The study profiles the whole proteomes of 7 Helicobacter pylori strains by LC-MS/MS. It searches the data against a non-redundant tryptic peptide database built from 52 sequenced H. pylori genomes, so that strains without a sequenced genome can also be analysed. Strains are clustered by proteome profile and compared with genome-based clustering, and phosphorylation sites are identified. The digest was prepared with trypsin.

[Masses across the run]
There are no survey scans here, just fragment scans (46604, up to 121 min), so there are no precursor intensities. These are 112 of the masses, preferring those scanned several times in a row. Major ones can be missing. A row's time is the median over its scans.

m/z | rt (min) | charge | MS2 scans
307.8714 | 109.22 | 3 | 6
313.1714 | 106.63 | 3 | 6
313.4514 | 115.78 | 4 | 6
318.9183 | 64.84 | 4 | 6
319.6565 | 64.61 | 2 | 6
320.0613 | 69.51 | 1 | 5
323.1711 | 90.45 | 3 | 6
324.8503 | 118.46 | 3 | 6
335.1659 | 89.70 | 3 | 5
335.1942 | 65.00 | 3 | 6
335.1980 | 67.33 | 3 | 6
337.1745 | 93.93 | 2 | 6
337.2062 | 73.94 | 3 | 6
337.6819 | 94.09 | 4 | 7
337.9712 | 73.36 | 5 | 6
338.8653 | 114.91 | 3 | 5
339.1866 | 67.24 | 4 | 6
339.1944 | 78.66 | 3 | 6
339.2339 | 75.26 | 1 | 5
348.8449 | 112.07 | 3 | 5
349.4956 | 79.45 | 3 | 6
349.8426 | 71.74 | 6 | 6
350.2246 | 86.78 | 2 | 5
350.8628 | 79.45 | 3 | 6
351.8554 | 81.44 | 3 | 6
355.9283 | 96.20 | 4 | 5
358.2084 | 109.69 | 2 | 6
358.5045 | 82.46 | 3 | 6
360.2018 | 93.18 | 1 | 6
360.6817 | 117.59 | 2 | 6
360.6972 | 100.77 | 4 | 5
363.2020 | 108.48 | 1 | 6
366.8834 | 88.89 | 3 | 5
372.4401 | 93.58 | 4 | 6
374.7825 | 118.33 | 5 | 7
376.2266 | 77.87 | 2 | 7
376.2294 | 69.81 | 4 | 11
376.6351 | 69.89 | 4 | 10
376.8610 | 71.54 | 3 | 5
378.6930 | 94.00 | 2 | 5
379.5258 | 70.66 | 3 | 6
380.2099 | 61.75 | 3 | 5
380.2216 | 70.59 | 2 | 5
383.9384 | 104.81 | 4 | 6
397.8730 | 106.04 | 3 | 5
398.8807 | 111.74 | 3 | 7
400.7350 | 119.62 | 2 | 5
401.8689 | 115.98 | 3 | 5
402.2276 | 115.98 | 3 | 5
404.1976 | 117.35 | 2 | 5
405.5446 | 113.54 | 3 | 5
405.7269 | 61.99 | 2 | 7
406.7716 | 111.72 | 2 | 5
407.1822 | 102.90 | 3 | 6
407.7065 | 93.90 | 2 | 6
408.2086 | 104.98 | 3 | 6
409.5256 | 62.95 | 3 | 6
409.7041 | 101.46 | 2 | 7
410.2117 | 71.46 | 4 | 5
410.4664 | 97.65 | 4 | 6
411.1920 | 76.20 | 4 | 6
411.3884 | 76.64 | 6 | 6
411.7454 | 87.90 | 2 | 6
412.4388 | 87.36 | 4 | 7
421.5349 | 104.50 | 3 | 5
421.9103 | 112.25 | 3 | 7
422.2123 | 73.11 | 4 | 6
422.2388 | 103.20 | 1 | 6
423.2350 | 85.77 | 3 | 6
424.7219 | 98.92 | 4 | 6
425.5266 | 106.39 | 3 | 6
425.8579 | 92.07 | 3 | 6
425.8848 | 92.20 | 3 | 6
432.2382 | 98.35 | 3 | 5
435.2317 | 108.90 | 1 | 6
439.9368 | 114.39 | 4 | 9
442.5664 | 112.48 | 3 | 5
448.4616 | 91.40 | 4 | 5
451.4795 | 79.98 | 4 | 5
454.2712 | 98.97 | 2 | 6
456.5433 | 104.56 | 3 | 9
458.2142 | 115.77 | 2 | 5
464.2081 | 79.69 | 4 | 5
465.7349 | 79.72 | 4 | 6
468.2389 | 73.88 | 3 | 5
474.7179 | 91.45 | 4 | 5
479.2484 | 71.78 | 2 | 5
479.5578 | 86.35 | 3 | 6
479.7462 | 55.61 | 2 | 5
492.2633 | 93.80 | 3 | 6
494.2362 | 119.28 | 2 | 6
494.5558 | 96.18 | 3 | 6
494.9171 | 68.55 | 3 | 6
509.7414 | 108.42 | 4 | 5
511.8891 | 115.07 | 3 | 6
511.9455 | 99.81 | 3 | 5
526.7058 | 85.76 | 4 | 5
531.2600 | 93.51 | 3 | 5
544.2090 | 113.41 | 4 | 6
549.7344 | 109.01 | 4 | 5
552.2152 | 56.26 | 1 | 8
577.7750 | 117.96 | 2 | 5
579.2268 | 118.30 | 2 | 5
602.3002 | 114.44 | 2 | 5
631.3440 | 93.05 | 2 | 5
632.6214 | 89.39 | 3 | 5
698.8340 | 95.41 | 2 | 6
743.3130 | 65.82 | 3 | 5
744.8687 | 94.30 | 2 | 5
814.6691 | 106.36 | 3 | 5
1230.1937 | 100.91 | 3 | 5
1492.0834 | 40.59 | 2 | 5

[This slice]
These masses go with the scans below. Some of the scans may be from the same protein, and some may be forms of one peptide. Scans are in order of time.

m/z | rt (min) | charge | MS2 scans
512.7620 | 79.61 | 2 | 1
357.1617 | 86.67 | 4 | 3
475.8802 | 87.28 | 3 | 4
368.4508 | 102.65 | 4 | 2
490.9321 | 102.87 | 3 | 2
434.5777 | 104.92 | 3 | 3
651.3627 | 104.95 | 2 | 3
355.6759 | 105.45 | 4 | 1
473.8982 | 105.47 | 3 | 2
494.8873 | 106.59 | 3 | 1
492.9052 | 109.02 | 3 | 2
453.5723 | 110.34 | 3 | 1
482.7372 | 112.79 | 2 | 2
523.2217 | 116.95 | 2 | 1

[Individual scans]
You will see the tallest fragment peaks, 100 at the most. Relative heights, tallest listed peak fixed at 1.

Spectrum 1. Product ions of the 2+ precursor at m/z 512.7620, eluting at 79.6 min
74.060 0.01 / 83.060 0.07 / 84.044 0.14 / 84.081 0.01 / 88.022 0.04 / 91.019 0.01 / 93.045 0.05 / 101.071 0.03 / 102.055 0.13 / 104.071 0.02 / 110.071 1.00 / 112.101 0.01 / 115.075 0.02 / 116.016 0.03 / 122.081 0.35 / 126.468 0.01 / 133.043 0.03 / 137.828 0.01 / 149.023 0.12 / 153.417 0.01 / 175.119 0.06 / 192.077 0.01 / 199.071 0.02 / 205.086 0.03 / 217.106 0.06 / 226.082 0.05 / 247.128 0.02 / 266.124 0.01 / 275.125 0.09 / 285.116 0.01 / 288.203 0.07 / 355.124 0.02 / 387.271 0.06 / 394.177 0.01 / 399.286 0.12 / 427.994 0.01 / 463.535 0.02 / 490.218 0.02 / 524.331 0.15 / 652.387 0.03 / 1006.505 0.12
Match: ENEQHVLR
Chance of being right: 99%
From: Ribosome maturation factor RimP (rimP, A0ABD7CBM7)
Peak assignments: imm(H) at 110.071, y_4 at 524.331, imm(E-H2O) at 84.044, a_1 at 102.055, y_2 at 288.203, y_1 at 175.119, y_3 at 387.271, b_2-H2O at 226.082, y_5 at 652.387, imm(Q) at 101.071, b_3-H2O at 355.124, int. QH at 266.124

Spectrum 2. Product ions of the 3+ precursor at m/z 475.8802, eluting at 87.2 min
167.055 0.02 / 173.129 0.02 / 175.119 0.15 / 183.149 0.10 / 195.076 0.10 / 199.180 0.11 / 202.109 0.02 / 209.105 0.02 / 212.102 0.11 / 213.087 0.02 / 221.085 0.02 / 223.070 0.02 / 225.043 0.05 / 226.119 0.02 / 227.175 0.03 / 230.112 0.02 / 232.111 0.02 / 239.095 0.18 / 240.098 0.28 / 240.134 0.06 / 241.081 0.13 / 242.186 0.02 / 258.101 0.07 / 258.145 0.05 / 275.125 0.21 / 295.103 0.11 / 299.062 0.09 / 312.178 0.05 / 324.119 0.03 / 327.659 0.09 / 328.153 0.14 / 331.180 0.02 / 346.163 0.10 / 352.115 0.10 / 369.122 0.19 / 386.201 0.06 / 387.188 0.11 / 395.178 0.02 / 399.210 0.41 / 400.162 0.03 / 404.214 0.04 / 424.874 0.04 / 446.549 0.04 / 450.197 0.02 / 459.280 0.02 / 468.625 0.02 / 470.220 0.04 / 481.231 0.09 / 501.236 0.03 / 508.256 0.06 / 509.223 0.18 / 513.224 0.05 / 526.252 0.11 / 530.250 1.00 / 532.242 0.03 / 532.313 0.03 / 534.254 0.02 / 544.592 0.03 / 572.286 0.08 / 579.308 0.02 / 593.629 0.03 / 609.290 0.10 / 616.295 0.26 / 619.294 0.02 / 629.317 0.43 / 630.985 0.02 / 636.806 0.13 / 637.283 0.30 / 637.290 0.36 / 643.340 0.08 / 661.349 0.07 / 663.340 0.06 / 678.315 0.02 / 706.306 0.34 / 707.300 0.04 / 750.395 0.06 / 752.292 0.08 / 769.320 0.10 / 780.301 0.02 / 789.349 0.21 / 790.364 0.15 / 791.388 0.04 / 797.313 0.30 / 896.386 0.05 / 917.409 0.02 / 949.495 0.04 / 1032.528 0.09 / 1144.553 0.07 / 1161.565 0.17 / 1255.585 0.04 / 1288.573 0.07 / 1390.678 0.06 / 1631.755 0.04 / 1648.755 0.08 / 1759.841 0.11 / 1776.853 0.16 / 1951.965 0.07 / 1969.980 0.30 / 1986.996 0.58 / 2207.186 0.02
Match: HHAYQC(cam)VMSHR
Chance of being right: 99%
From: Enolase (eno, P48285)
Peak assignments: y_4 at 530.250, y_5 at 629.317, y_3 at 399.210, b_5 at 637.283, b_6 at 797.313, b_2 at 275.125, y_6 at 789.349, b_4 at 509.223, y_1 at 175.119, b_3-H2O at 328.153, a_5 at 609.290, a_6 at 769.320, b_3 at 346.163, a_4 at 481.231, y_10 at 1288.573, y_2 at 312.178, y_4-NH3 at 513.224, b_7 at 896.386, y_7 at 917.409, y_6++ at 395.178

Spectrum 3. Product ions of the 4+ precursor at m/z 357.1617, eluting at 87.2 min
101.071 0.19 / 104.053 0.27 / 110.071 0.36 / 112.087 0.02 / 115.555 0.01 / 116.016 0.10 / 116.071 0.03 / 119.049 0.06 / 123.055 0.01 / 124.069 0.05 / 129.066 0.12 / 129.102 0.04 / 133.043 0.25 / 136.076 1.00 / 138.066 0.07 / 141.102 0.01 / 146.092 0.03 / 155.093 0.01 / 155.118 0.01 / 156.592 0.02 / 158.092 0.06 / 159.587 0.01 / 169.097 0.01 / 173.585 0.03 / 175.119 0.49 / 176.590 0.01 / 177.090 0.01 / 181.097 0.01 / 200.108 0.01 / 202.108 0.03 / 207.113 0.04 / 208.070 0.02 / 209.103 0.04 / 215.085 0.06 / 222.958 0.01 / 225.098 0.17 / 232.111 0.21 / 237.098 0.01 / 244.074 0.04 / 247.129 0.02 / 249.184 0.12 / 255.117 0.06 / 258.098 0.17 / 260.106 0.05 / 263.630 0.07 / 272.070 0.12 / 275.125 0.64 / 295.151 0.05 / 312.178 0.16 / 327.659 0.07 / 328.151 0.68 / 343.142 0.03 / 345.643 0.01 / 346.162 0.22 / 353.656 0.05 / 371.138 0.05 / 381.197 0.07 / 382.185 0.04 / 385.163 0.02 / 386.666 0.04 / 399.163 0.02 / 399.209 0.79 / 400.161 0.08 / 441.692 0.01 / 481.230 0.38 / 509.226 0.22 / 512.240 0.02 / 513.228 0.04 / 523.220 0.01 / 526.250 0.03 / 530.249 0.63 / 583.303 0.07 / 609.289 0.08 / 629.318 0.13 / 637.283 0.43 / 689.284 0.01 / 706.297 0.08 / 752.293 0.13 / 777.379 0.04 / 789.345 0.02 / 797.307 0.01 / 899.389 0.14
Same neutral mass as scan 2, in a different charge state and at about the same time. Shared peaks include scan 2's b_5, b_6, y_1, y_2, y_3, y_4, y_5 and y_6.
Match: HHAYQC(cam)VMSHR
Chance of being right: 99%
From: Enolase (eno, P48285)
Peak assignments: imm(Y) at 136.076, y_3 at 399.209, b_3-H2O at 328.151, b_2 at 275.125, y_4 at 530.249, y_1 at 175.119, b_5 at 637.283, a_4 at 481.230, imm(H) at 110.071, imm(M) at 104.053, imm(C(cam)) at 133.043, b_4 at 509.226, b_3 at 346.162, int. C(cam)V-CO at 232.111, imm(Q) at 101.071, int. SH at 225.098, y_2 at 312.178, y_7-H2O at 899.389, y_5 at 629.318, a_5 at 609.289, b_2++ at 138.066, y_3-H2O at 381.197, b_4++ at 255.117, y_1-NH3 at 158.092, y_2-NH3 at 295.151, int. C(cam)V at 260.106, y_4-NH3 at 513.228, int. HA at 209.103, y_3-NH3 at 382.185, y_6-NH3++ at 386.666, b_3++ at 173.585, b_8+++ at 343.142, y_2++ at 156.592, y_4-H2O at 512.240, b_6++ at 399.163, imm(R-NH3) at 112.087, a_2 at 247.129, y_6 at 789.345, b_6 at 797.307, y_3++ at 200.108

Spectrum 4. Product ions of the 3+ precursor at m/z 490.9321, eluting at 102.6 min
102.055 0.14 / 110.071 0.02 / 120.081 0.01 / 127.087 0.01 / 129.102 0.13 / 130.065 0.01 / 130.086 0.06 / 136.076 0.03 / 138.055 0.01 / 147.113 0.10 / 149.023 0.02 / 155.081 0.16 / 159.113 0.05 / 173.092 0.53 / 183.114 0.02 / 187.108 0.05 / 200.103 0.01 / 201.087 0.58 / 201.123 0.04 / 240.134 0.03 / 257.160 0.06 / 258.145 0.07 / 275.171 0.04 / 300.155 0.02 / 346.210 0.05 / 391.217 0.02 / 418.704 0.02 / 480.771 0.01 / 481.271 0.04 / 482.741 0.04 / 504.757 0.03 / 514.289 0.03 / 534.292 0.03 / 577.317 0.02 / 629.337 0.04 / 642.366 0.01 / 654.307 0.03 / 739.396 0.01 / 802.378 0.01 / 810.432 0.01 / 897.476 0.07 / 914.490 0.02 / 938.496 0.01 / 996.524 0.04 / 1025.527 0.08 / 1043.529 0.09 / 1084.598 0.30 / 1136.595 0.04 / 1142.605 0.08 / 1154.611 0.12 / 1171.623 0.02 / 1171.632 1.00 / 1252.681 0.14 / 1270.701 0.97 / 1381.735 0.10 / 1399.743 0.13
Match: AEVSGGGRKPWAQK
Chance of being right: 99%
From: Large ribosomal subunit protein uL4 (rplD, P56032)
Peak assignments: y_11 at 1171.632, y_12 at 1270.701, b_2 at 201.087, a_2 at 173.092, y_10 at 1084.598, imm(E) at 102.055, y_12-H2O at 1252.681, y_1-H2O at 129.102, y_13 at 1399.743, y_11-NH3 at 1154.611, y_13-H2O at 1381.735, y_1 at 147.113, y_2-NH3 at 258.145, y_2-H2O at 257.160, y_1-NH3 at 130.086, int. VS-CO at 159.113, int. VS at 187.108, y_3 at 346.210, y_5 at 629.337, y_2 at 275.171, y_10-NH3++ at 534.292, y_9++ at 514.289, y_11-H2O++ at 577.317, b_3 at 300.155, y_11+++ at 391.217, int. AQ at 200.103

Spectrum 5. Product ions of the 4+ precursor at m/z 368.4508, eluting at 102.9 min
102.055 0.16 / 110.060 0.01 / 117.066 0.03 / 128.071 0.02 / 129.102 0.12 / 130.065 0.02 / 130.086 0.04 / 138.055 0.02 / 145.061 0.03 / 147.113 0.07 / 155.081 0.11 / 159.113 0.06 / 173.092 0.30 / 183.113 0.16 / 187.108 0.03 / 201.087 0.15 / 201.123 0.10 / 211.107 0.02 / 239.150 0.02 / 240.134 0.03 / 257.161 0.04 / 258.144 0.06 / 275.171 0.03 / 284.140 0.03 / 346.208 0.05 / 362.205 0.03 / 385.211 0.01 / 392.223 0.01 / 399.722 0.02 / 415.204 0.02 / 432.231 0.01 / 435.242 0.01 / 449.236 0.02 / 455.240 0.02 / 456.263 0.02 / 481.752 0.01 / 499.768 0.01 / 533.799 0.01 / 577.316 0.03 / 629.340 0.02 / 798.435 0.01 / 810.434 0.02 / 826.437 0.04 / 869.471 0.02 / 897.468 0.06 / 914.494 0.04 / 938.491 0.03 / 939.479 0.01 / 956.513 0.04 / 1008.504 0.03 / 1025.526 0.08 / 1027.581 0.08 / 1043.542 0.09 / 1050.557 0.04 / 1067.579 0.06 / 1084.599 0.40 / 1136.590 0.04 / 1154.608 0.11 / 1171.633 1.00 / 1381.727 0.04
Same neutral mass as scan 4, in a different charge state and at about the same time. Shared peaks include scan 4's b_2, y_1, y_2, y_3, y_5, y_10 and y_11.
Match: AEVSGGGRKPWAQK
Chance of being right: 99%
From: Large ribosomal subunit protein uL4 (rplD, P56032)
Peak assignments: y_11 at 1171.633, y_10 at 1084.599, a_2 at 173.092, imm(E) at 102.055, b_2 at 201.087, y_1-H2O at 129.102, y_11-NH3 at 1154.608, y_9 at 1027.581, y_1 at 147.113, int. VS-CO at 159.113, y_10-NH3 at 1067.579, y_2-NH3 at 258.144, y_3 at 346.208, y_13-H2O at 1381.727, y_1-NH3 at 130.086, y_2-H2O at 257.161, y_10+++ at 362.205, int. SG at 145.061, y_11-H2O++ at 577.316, int. VS at 187.108, int. SG-CO at 117.066, int. PW at 284.140, y_2 at 275.171, y_5 at 629.340

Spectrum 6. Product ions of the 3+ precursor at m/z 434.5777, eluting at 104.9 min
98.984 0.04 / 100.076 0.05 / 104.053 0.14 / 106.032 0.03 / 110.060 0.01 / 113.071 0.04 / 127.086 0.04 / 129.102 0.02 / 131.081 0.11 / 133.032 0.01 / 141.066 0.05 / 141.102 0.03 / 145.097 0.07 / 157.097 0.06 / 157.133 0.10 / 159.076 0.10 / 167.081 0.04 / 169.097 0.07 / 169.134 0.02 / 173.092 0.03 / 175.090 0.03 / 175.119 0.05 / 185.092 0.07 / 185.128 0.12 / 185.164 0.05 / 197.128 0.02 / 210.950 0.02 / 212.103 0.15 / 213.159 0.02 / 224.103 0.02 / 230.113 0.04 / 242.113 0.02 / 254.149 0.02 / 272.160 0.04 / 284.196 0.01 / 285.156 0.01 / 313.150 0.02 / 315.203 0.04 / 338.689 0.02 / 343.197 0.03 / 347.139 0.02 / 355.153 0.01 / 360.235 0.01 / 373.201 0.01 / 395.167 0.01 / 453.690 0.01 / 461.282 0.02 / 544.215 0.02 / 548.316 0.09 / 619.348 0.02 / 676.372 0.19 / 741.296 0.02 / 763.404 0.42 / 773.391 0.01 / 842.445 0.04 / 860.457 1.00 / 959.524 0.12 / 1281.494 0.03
Match: ASAIVPSGASTGKR
Chance of being right: 99%
From: Enolase (eno, P48285)
Peak assignments: y_9 at 860.457, y_8 at 763.404, y_7 at 676.372, b_3-H2O at 212.103, y_10 at 959.524, int. AI at 185.128, a_2 at 131.081, int. AI-CO at 157.133, b_2 at 159.076, y_5 at 548.316, int. PS at 185.092, int. PS-CO at 157.097, y_1 at 175.119, int. IV-CO at 185.164, b_2-H2O at 141.066, b_3 at 230.113, int. SAI at 272.160, a_4 at 315.203, y_9-H2O at 842.445, int. PS-H2O at 167.081, b_4 at 343.197, int. IV at 213.159, y_4 at 461.282, int. VP at 197.128, int. PSGA at 313.150, int. VP-CO at 169.134, int. PSG-H2O at 224.103, int. PSG at 242.113, y_6 at 619.348, y_7++ at 338.689, int. SAI-H2O at 254.149, y_3 at 360.235, int. AIV at 284.196, y_8-H2O++ at 373.201

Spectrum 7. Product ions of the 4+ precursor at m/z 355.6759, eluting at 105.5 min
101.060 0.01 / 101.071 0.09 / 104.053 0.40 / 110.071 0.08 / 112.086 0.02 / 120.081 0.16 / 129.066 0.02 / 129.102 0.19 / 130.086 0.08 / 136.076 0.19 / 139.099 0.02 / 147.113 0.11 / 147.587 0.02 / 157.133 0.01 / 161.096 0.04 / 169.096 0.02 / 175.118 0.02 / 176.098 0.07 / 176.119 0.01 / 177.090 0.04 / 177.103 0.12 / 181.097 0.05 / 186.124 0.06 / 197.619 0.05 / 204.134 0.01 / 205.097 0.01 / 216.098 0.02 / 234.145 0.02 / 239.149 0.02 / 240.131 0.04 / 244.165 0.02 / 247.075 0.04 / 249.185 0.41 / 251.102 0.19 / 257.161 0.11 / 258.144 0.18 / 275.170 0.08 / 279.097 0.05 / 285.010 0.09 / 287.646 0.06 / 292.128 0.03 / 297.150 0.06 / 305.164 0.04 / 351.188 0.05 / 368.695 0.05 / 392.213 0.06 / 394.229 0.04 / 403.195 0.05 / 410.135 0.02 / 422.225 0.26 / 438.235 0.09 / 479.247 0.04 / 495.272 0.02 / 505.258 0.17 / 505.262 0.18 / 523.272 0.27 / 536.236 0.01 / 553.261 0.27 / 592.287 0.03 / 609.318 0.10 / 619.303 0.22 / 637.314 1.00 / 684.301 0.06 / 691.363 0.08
Match: RHGATNVMDYQK
Chance of being right: 99%
From: a variant or close relative of Glutamate--tRNA ligase (gltX, A0AB36S374)
Peak assignments: b_6 at 637.314, imm(M) at 104.053, b_5 at 523.272, y_4 at 553.261, b_4 at 422.225, b_6-H2O at 619.303, y_1-H2O at 129.102, int. DY-CO at 251.102, imm(Y) at 136.076, b_5-H2O at 505.262, y_2-NH3 at 258.144, y_2-H2O at 257.161, y_1 at 147.113, a_6 at 609.318, y_3 at 438.235, imm(Q) at 101.071, y_2 at 275.170, imm(H) at 110.071, y_1-NH3 at 130.086, b_3++ at 176.098, y_5 at 684.301, int. DY at 279.097, b_7++ at 368.695, b_3 at 351.188, int. MD at 247.075, a_4 at 394.229, int. YQ at 292.128, b_2++ at 147.587, imm(R-NH3) at 112.086, int. MDY at 410.135, int. GA at 129.066, int. TN at 216.098, y_4-NH3 at 536.236

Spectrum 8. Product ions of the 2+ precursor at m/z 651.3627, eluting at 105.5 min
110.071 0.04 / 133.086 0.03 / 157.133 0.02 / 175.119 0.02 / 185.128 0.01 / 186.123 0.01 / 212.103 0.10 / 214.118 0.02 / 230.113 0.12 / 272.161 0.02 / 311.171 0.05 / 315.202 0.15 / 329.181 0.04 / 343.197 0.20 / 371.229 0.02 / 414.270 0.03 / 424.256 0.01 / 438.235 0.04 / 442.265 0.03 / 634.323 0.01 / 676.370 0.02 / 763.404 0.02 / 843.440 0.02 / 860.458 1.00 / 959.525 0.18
Same neutral mass as scan 6, at another charge. Recurring here: that scan's b_3, b_4, y_1, y_7, y_8, y_9 and y_10.
Match: ASAIVPSGASTGKR
Chance of being right: 90%
From: Enolase (eno, P48285)
Peak assignments: y_9 at 860.458, b_4 at 343.197, y_10 at 959.525, a_4 at 315.202, b_3 at 230.113, b_3-H2O at 212.103, b_5 at 442.265, a_5 at 414.270, int. AI-CO at 157.133, y_1 at 175.119, y_7 at 676.370, y_8 at 763.404, int. SAIV at 371.229, int. SAI at 272.161, int. AI at 185.128, b_5-H2O at 424.256, int. GK at 186.123

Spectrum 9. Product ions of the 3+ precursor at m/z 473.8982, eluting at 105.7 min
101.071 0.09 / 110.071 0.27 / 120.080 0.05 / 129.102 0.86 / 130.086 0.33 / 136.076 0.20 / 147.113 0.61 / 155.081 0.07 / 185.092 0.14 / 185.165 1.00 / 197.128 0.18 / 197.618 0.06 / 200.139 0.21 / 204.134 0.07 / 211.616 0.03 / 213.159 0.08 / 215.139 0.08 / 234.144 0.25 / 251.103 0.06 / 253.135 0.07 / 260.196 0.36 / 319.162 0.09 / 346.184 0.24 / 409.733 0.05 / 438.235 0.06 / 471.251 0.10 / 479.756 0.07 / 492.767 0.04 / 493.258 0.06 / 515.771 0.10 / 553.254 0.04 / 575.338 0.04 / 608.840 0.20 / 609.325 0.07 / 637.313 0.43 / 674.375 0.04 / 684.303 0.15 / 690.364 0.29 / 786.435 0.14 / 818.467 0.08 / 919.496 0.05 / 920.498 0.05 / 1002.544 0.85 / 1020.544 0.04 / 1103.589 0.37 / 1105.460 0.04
The same neutral mass as scan 7, in a different charge state and at about the same time. Recurring here: that scan's b_6, y_1, y_3, y_4 and y_5.
Match: RHGATNVMDYQK
Chance of being right: 99%
From: a variant or close relative of Glutamate--tRNA ligase (gltX, A0AB36S374)
Peak assignments: y_1-H2O at 129.102, y_1 at 147.113, b_6 at 637.313, y_1-NH3 at 130.086, imm(H) at 110.071, imm(Y) at 136.076, y_5 at 684.303, imm(Q) at 101.071, b_6++ at 319.162, a_6 at 609.325, b_5-H2O++ at 253.135, y_3 at 438.235, y_4 at 553.254, b_4++ at 211.616

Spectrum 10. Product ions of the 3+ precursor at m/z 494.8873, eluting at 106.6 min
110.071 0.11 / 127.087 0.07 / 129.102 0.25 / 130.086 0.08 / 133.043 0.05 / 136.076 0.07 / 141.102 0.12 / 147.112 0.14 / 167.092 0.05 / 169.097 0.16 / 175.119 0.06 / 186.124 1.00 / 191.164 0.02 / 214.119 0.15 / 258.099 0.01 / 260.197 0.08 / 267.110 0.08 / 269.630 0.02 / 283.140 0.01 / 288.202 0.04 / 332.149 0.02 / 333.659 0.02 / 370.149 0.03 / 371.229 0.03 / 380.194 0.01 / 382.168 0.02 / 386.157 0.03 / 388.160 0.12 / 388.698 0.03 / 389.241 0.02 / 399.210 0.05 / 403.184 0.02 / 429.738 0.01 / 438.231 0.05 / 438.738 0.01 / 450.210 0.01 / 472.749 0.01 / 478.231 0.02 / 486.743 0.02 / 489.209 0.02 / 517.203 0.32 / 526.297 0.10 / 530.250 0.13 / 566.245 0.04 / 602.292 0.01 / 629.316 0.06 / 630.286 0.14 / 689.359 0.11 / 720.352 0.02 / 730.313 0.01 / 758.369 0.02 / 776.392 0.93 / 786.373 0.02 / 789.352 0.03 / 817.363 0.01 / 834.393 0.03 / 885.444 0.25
Match: (cam)-HHAYQC(cam)VMSHR
Chance of being right: 20%
Lower-ranked matches: HH(cam)AYQC(cam)VMSHR (10%); H(cam)HAYQC(cam)VMSHR (5%)
These differ only in where the modification sits.
From: Enolase (eno, P48285), if the peptide is right
Peak assignments, taking the likeliest candidate: y_4 at 530.250, imm(H) at 110.071, imm(Y) at 136.076, y_5 at 629.316, y_1 at 175.119, y_3 at 399.210, a_1 at 167.092, imm(C(cam)) at 133.043, b_4 at 566.245, y_6 at 789.352, b_2 at 332.149, precursor-NH3+++ at 489.209, b_3 at 403.184, y_7-H2O++ at 450.210

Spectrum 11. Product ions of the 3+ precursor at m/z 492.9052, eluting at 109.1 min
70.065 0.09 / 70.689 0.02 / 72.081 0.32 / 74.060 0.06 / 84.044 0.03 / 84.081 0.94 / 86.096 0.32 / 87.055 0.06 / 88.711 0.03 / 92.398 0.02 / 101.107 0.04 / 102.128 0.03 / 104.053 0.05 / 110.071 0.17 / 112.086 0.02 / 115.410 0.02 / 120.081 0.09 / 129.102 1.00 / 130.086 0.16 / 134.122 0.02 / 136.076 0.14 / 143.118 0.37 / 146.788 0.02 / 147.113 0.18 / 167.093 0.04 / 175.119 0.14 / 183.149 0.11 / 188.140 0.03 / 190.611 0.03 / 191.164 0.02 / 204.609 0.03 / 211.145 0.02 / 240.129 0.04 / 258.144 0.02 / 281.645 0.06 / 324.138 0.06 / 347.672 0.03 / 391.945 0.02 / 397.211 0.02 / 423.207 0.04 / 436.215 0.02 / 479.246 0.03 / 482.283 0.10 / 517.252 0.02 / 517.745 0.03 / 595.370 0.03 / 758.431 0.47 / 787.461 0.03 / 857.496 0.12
Match: RH(cam)GATNVMDYQK
Chance of being right: 25%
Lower-ranked matches: (cam)-RHGATNVMDYQK (10%)
These differ only in where the modification sits.
From: a variant or close relative of Glutamate--tRNA ligase (gltX, A0AB36S374), if the peptide is right
Peak assignments, taking the likeliest candidate: y_1-H2O at 129.102, imm(K-NH3) at 84.081, imm(V) at 72.081, y_1 at 147.113, imm(H) at 110.071, y_1-NH3 at 130.086, imm(Y) at 136.076, y_1++ at 74.060, imm(N) at 87.055, b_5-H2O++ at 281.645, imm(M) at 104.053, imm(K) at 101.107, b_4++ at 240.129, b_2-H2O++ at 167.093, b_3++ at 204.609, imm(Q-NH3) at 84.044, b_4 at 479.246, b_6++ at 347.672, b_7++ at 397.211, y_2-NH3 at 258.144, imm(R-NH3) at 112.086

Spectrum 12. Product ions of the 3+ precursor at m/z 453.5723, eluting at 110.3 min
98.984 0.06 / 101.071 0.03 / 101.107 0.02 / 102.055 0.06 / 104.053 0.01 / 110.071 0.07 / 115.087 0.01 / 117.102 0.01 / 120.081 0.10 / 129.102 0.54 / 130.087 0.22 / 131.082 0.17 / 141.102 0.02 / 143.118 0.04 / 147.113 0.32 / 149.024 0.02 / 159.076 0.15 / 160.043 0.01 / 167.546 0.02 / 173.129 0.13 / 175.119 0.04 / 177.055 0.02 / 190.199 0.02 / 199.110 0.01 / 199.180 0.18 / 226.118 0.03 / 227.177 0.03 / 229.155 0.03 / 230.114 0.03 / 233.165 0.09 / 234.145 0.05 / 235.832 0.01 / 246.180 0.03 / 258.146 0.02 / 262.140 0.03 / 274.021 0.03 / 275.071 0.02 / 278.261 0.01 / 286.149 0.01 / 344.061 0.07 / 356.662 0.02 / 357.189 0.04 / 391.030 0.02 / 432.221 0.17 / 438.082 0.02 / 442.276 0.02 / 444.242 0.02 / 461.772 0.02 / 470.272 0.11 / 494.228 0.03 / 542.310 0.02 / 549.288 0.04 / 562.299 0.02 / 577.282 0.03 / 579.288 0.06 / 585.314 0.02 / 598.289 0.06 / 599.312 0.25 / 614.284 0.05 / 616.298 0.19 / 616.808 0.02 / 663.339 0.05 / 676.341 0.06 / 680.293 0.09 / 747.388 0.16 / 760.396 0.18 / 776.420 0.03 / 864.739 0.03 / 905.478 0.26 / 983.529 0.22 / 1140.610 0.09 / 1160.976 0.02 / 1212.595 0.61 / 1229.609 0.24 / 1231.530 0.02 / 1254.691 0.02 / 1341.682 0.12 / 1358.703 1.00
Match: REALELRDNDK
Chance of being right: 99%
From: Enolase (eno, P48285)
Peak assignments: precursor at 1358.703, b_10 at 1212.595, y_1-H2O at 129.102, y_1 at 147.113, b_5 at 599.312, y_1-NH3 at 130.087, b_8 at 983.529, y_6 at 760.396, b_4 at 470.272, imm(E) at 102.055, b_10-NH3++ at 598.289, b_3 at 357.189, b_9++ at 549.288, y_2 at 262.140, imm(K) at 101.107, a_4 at 442.276, b_2 at 286.149

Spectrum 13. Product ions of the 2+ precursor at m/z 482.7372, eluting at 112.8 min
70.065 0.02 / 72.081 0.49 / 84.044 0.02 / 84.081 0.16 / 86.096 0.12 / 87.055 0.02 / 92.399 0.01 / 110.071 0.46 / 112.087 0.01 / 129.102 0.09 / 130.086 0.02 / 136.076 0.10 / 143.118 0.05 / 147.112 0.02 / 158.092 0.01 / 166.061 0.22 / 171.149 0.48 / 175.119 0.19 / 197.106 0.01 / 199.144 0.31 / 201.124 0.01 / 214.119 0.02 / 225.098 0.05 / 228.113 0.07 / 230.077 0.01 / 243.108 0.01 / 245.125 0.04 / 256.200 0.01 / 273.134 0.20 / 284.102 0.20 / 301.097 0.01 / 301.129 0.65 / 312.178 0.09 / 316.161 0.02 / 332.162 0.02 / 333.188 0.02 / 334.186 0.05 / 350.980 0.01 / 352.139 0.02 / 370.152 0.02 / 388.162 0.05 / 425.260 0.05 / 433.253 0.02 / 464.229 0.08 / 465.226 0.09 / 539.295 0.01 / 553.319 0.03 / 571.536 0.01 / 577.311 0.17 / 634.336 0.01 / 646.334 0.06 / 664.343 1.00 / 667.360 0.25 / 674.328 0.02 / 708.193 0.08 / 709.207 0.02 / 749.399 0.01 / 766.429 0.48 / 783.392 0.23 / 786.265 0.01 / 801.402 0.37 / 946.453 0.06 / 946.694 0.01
Match: YHSLMASR
Chance of being right: 99%
From: Aminodeoxychorismate/anthranilate synthase component II (EC574_05890, A0A438ZHM2)
Peak assignments: y_6 at 664.343, b_2 at 301.129, imm(H) at 110.071, y_7 at 801.402, y_7-H2O at 783.392, a_2 at 273.134, y_1 at 175.119, y_5 at 577.311, imm(L/I) at 86.096, imm(Y) at 136.076, y_4 at 464.229, y_6-H2O at 646.334, int. HS at 225.098, b_3 at 388.162, y_2-NH3 at 245.125, y_3-NH3 at 316.161, b_3-H2O at 370.152, y_3 at 333.188, int. SLM at 332.162, y_1-NH3 at 158.092, int. SL at 201.124, imm(R-NH3) at 112.087
Probably co-isolated: VVVNQLHR/2 at m/z 482.79, with b_2 at 199.144, y_2 at 312.178, y_3 at 425.260, y_4 at 553.319, y_5 at 667.360, y_6 at 766.429

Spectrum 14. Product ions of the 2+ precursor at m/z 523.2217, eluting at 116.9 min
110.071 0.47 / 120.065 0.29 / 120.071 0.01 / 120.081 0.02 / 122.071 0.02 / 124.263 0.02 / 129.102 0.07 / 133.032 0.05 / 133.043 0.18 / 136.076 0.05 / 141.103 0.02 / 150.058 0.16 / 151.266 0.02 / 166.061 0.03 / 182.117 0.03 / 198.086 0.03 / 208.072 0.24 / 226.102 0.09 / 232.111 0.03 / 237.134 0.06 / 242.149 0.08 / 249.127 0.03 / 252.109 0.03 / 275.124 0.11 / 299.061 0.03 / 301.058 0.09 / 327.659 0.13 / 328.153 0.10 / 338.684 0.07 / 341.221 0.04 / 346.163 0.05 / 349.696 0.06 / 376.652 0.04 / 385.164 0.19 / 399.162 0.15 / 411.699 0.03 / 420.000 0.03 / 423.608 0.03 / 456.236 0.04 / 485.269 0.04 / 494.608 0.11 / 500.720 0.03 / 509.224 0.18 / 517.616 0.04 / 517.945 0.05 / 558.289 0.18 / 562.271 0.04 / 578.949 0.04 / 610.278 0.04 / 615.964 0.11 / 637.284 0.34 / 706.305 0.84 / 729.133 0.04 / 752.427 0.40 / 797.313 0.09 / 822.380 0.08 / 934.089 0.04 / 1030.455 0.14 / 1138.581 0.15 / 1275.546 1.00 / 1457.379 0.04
Relative to scan 3, this peptide measures about 380.19 Da lighter. Recurring here: that scan's b_2, b_3, b_4, b_5, b_6 and b_6++. Shifted by that mass: that scan's y_4 to 150.058 (y_1 here), y_5 to 249.127 (y_2 here).
Match: HHAYQC(cam)VM
Chance of being right: 99%
From: Enolase (eno, P48285)
Peak assignments: imm(H) at 110.071, b_5 at 637.284, imm(C(cam)) at 133.043, b_4 at 509.224, y_1 at 150.058, b_6++ at 399.162, b_2 at 275.124, b_3-H2O at 328.153, b_6 at 797.313, b_3 at 346.163, imm(Y) at 136.076, y_2 at 249.127

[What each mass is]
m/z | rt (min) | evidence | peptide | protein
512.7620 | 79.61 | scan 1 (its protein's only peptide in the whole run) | ENEQHVLR | rimP (rests on one peptide)
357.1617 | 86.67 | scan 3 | HHAYQC(cam)VMSHR | eno
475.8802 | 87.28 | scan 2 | HHAYQC(cam)VMSHR | eno
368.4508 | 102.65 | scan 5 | AEVSGGGRKPWAQK | rplD
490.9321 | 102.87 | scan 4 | AEVSGGGRKPWAQK | rplD
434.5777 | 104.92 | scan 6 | ASAIVPSGASTGKR | eno
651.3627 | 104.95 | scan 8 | ASAIVPSGASTGKR | eno
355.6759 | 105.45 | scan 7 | RHGATNVMDYQK | a variant or close relative of gltX
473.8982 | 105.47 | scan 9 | RHGATNVMDYQK | a variant or close relative of gltX
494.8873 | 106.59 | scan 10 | (cam)-HHAYQC(cam)VMSHR (only a guess) | eno, if the peptide is right
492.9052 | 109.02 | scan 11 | RH(cam)GATNVMDYQK (only a guess) | a variant or close relative of gltX, if the peptide is right
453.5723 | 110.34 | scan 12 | REALELRDNDK | eno
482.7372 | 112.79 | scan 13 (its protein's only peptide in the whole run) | YHSLMASR | Aminodeoxychorismate/anthranilate synthase component II (A0A438ZHM2) (rests on one peptide)
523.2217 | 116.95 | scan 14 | HHAYQC(cam)VM | eno

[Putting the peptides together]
- Scans 2, 3, 6, 8, 12 and 14: 4 peptides of Enolase (eno, P48285). These scans cover residues 33-56 and 357-367 of its 426 residues. Scan 10 may belong here too.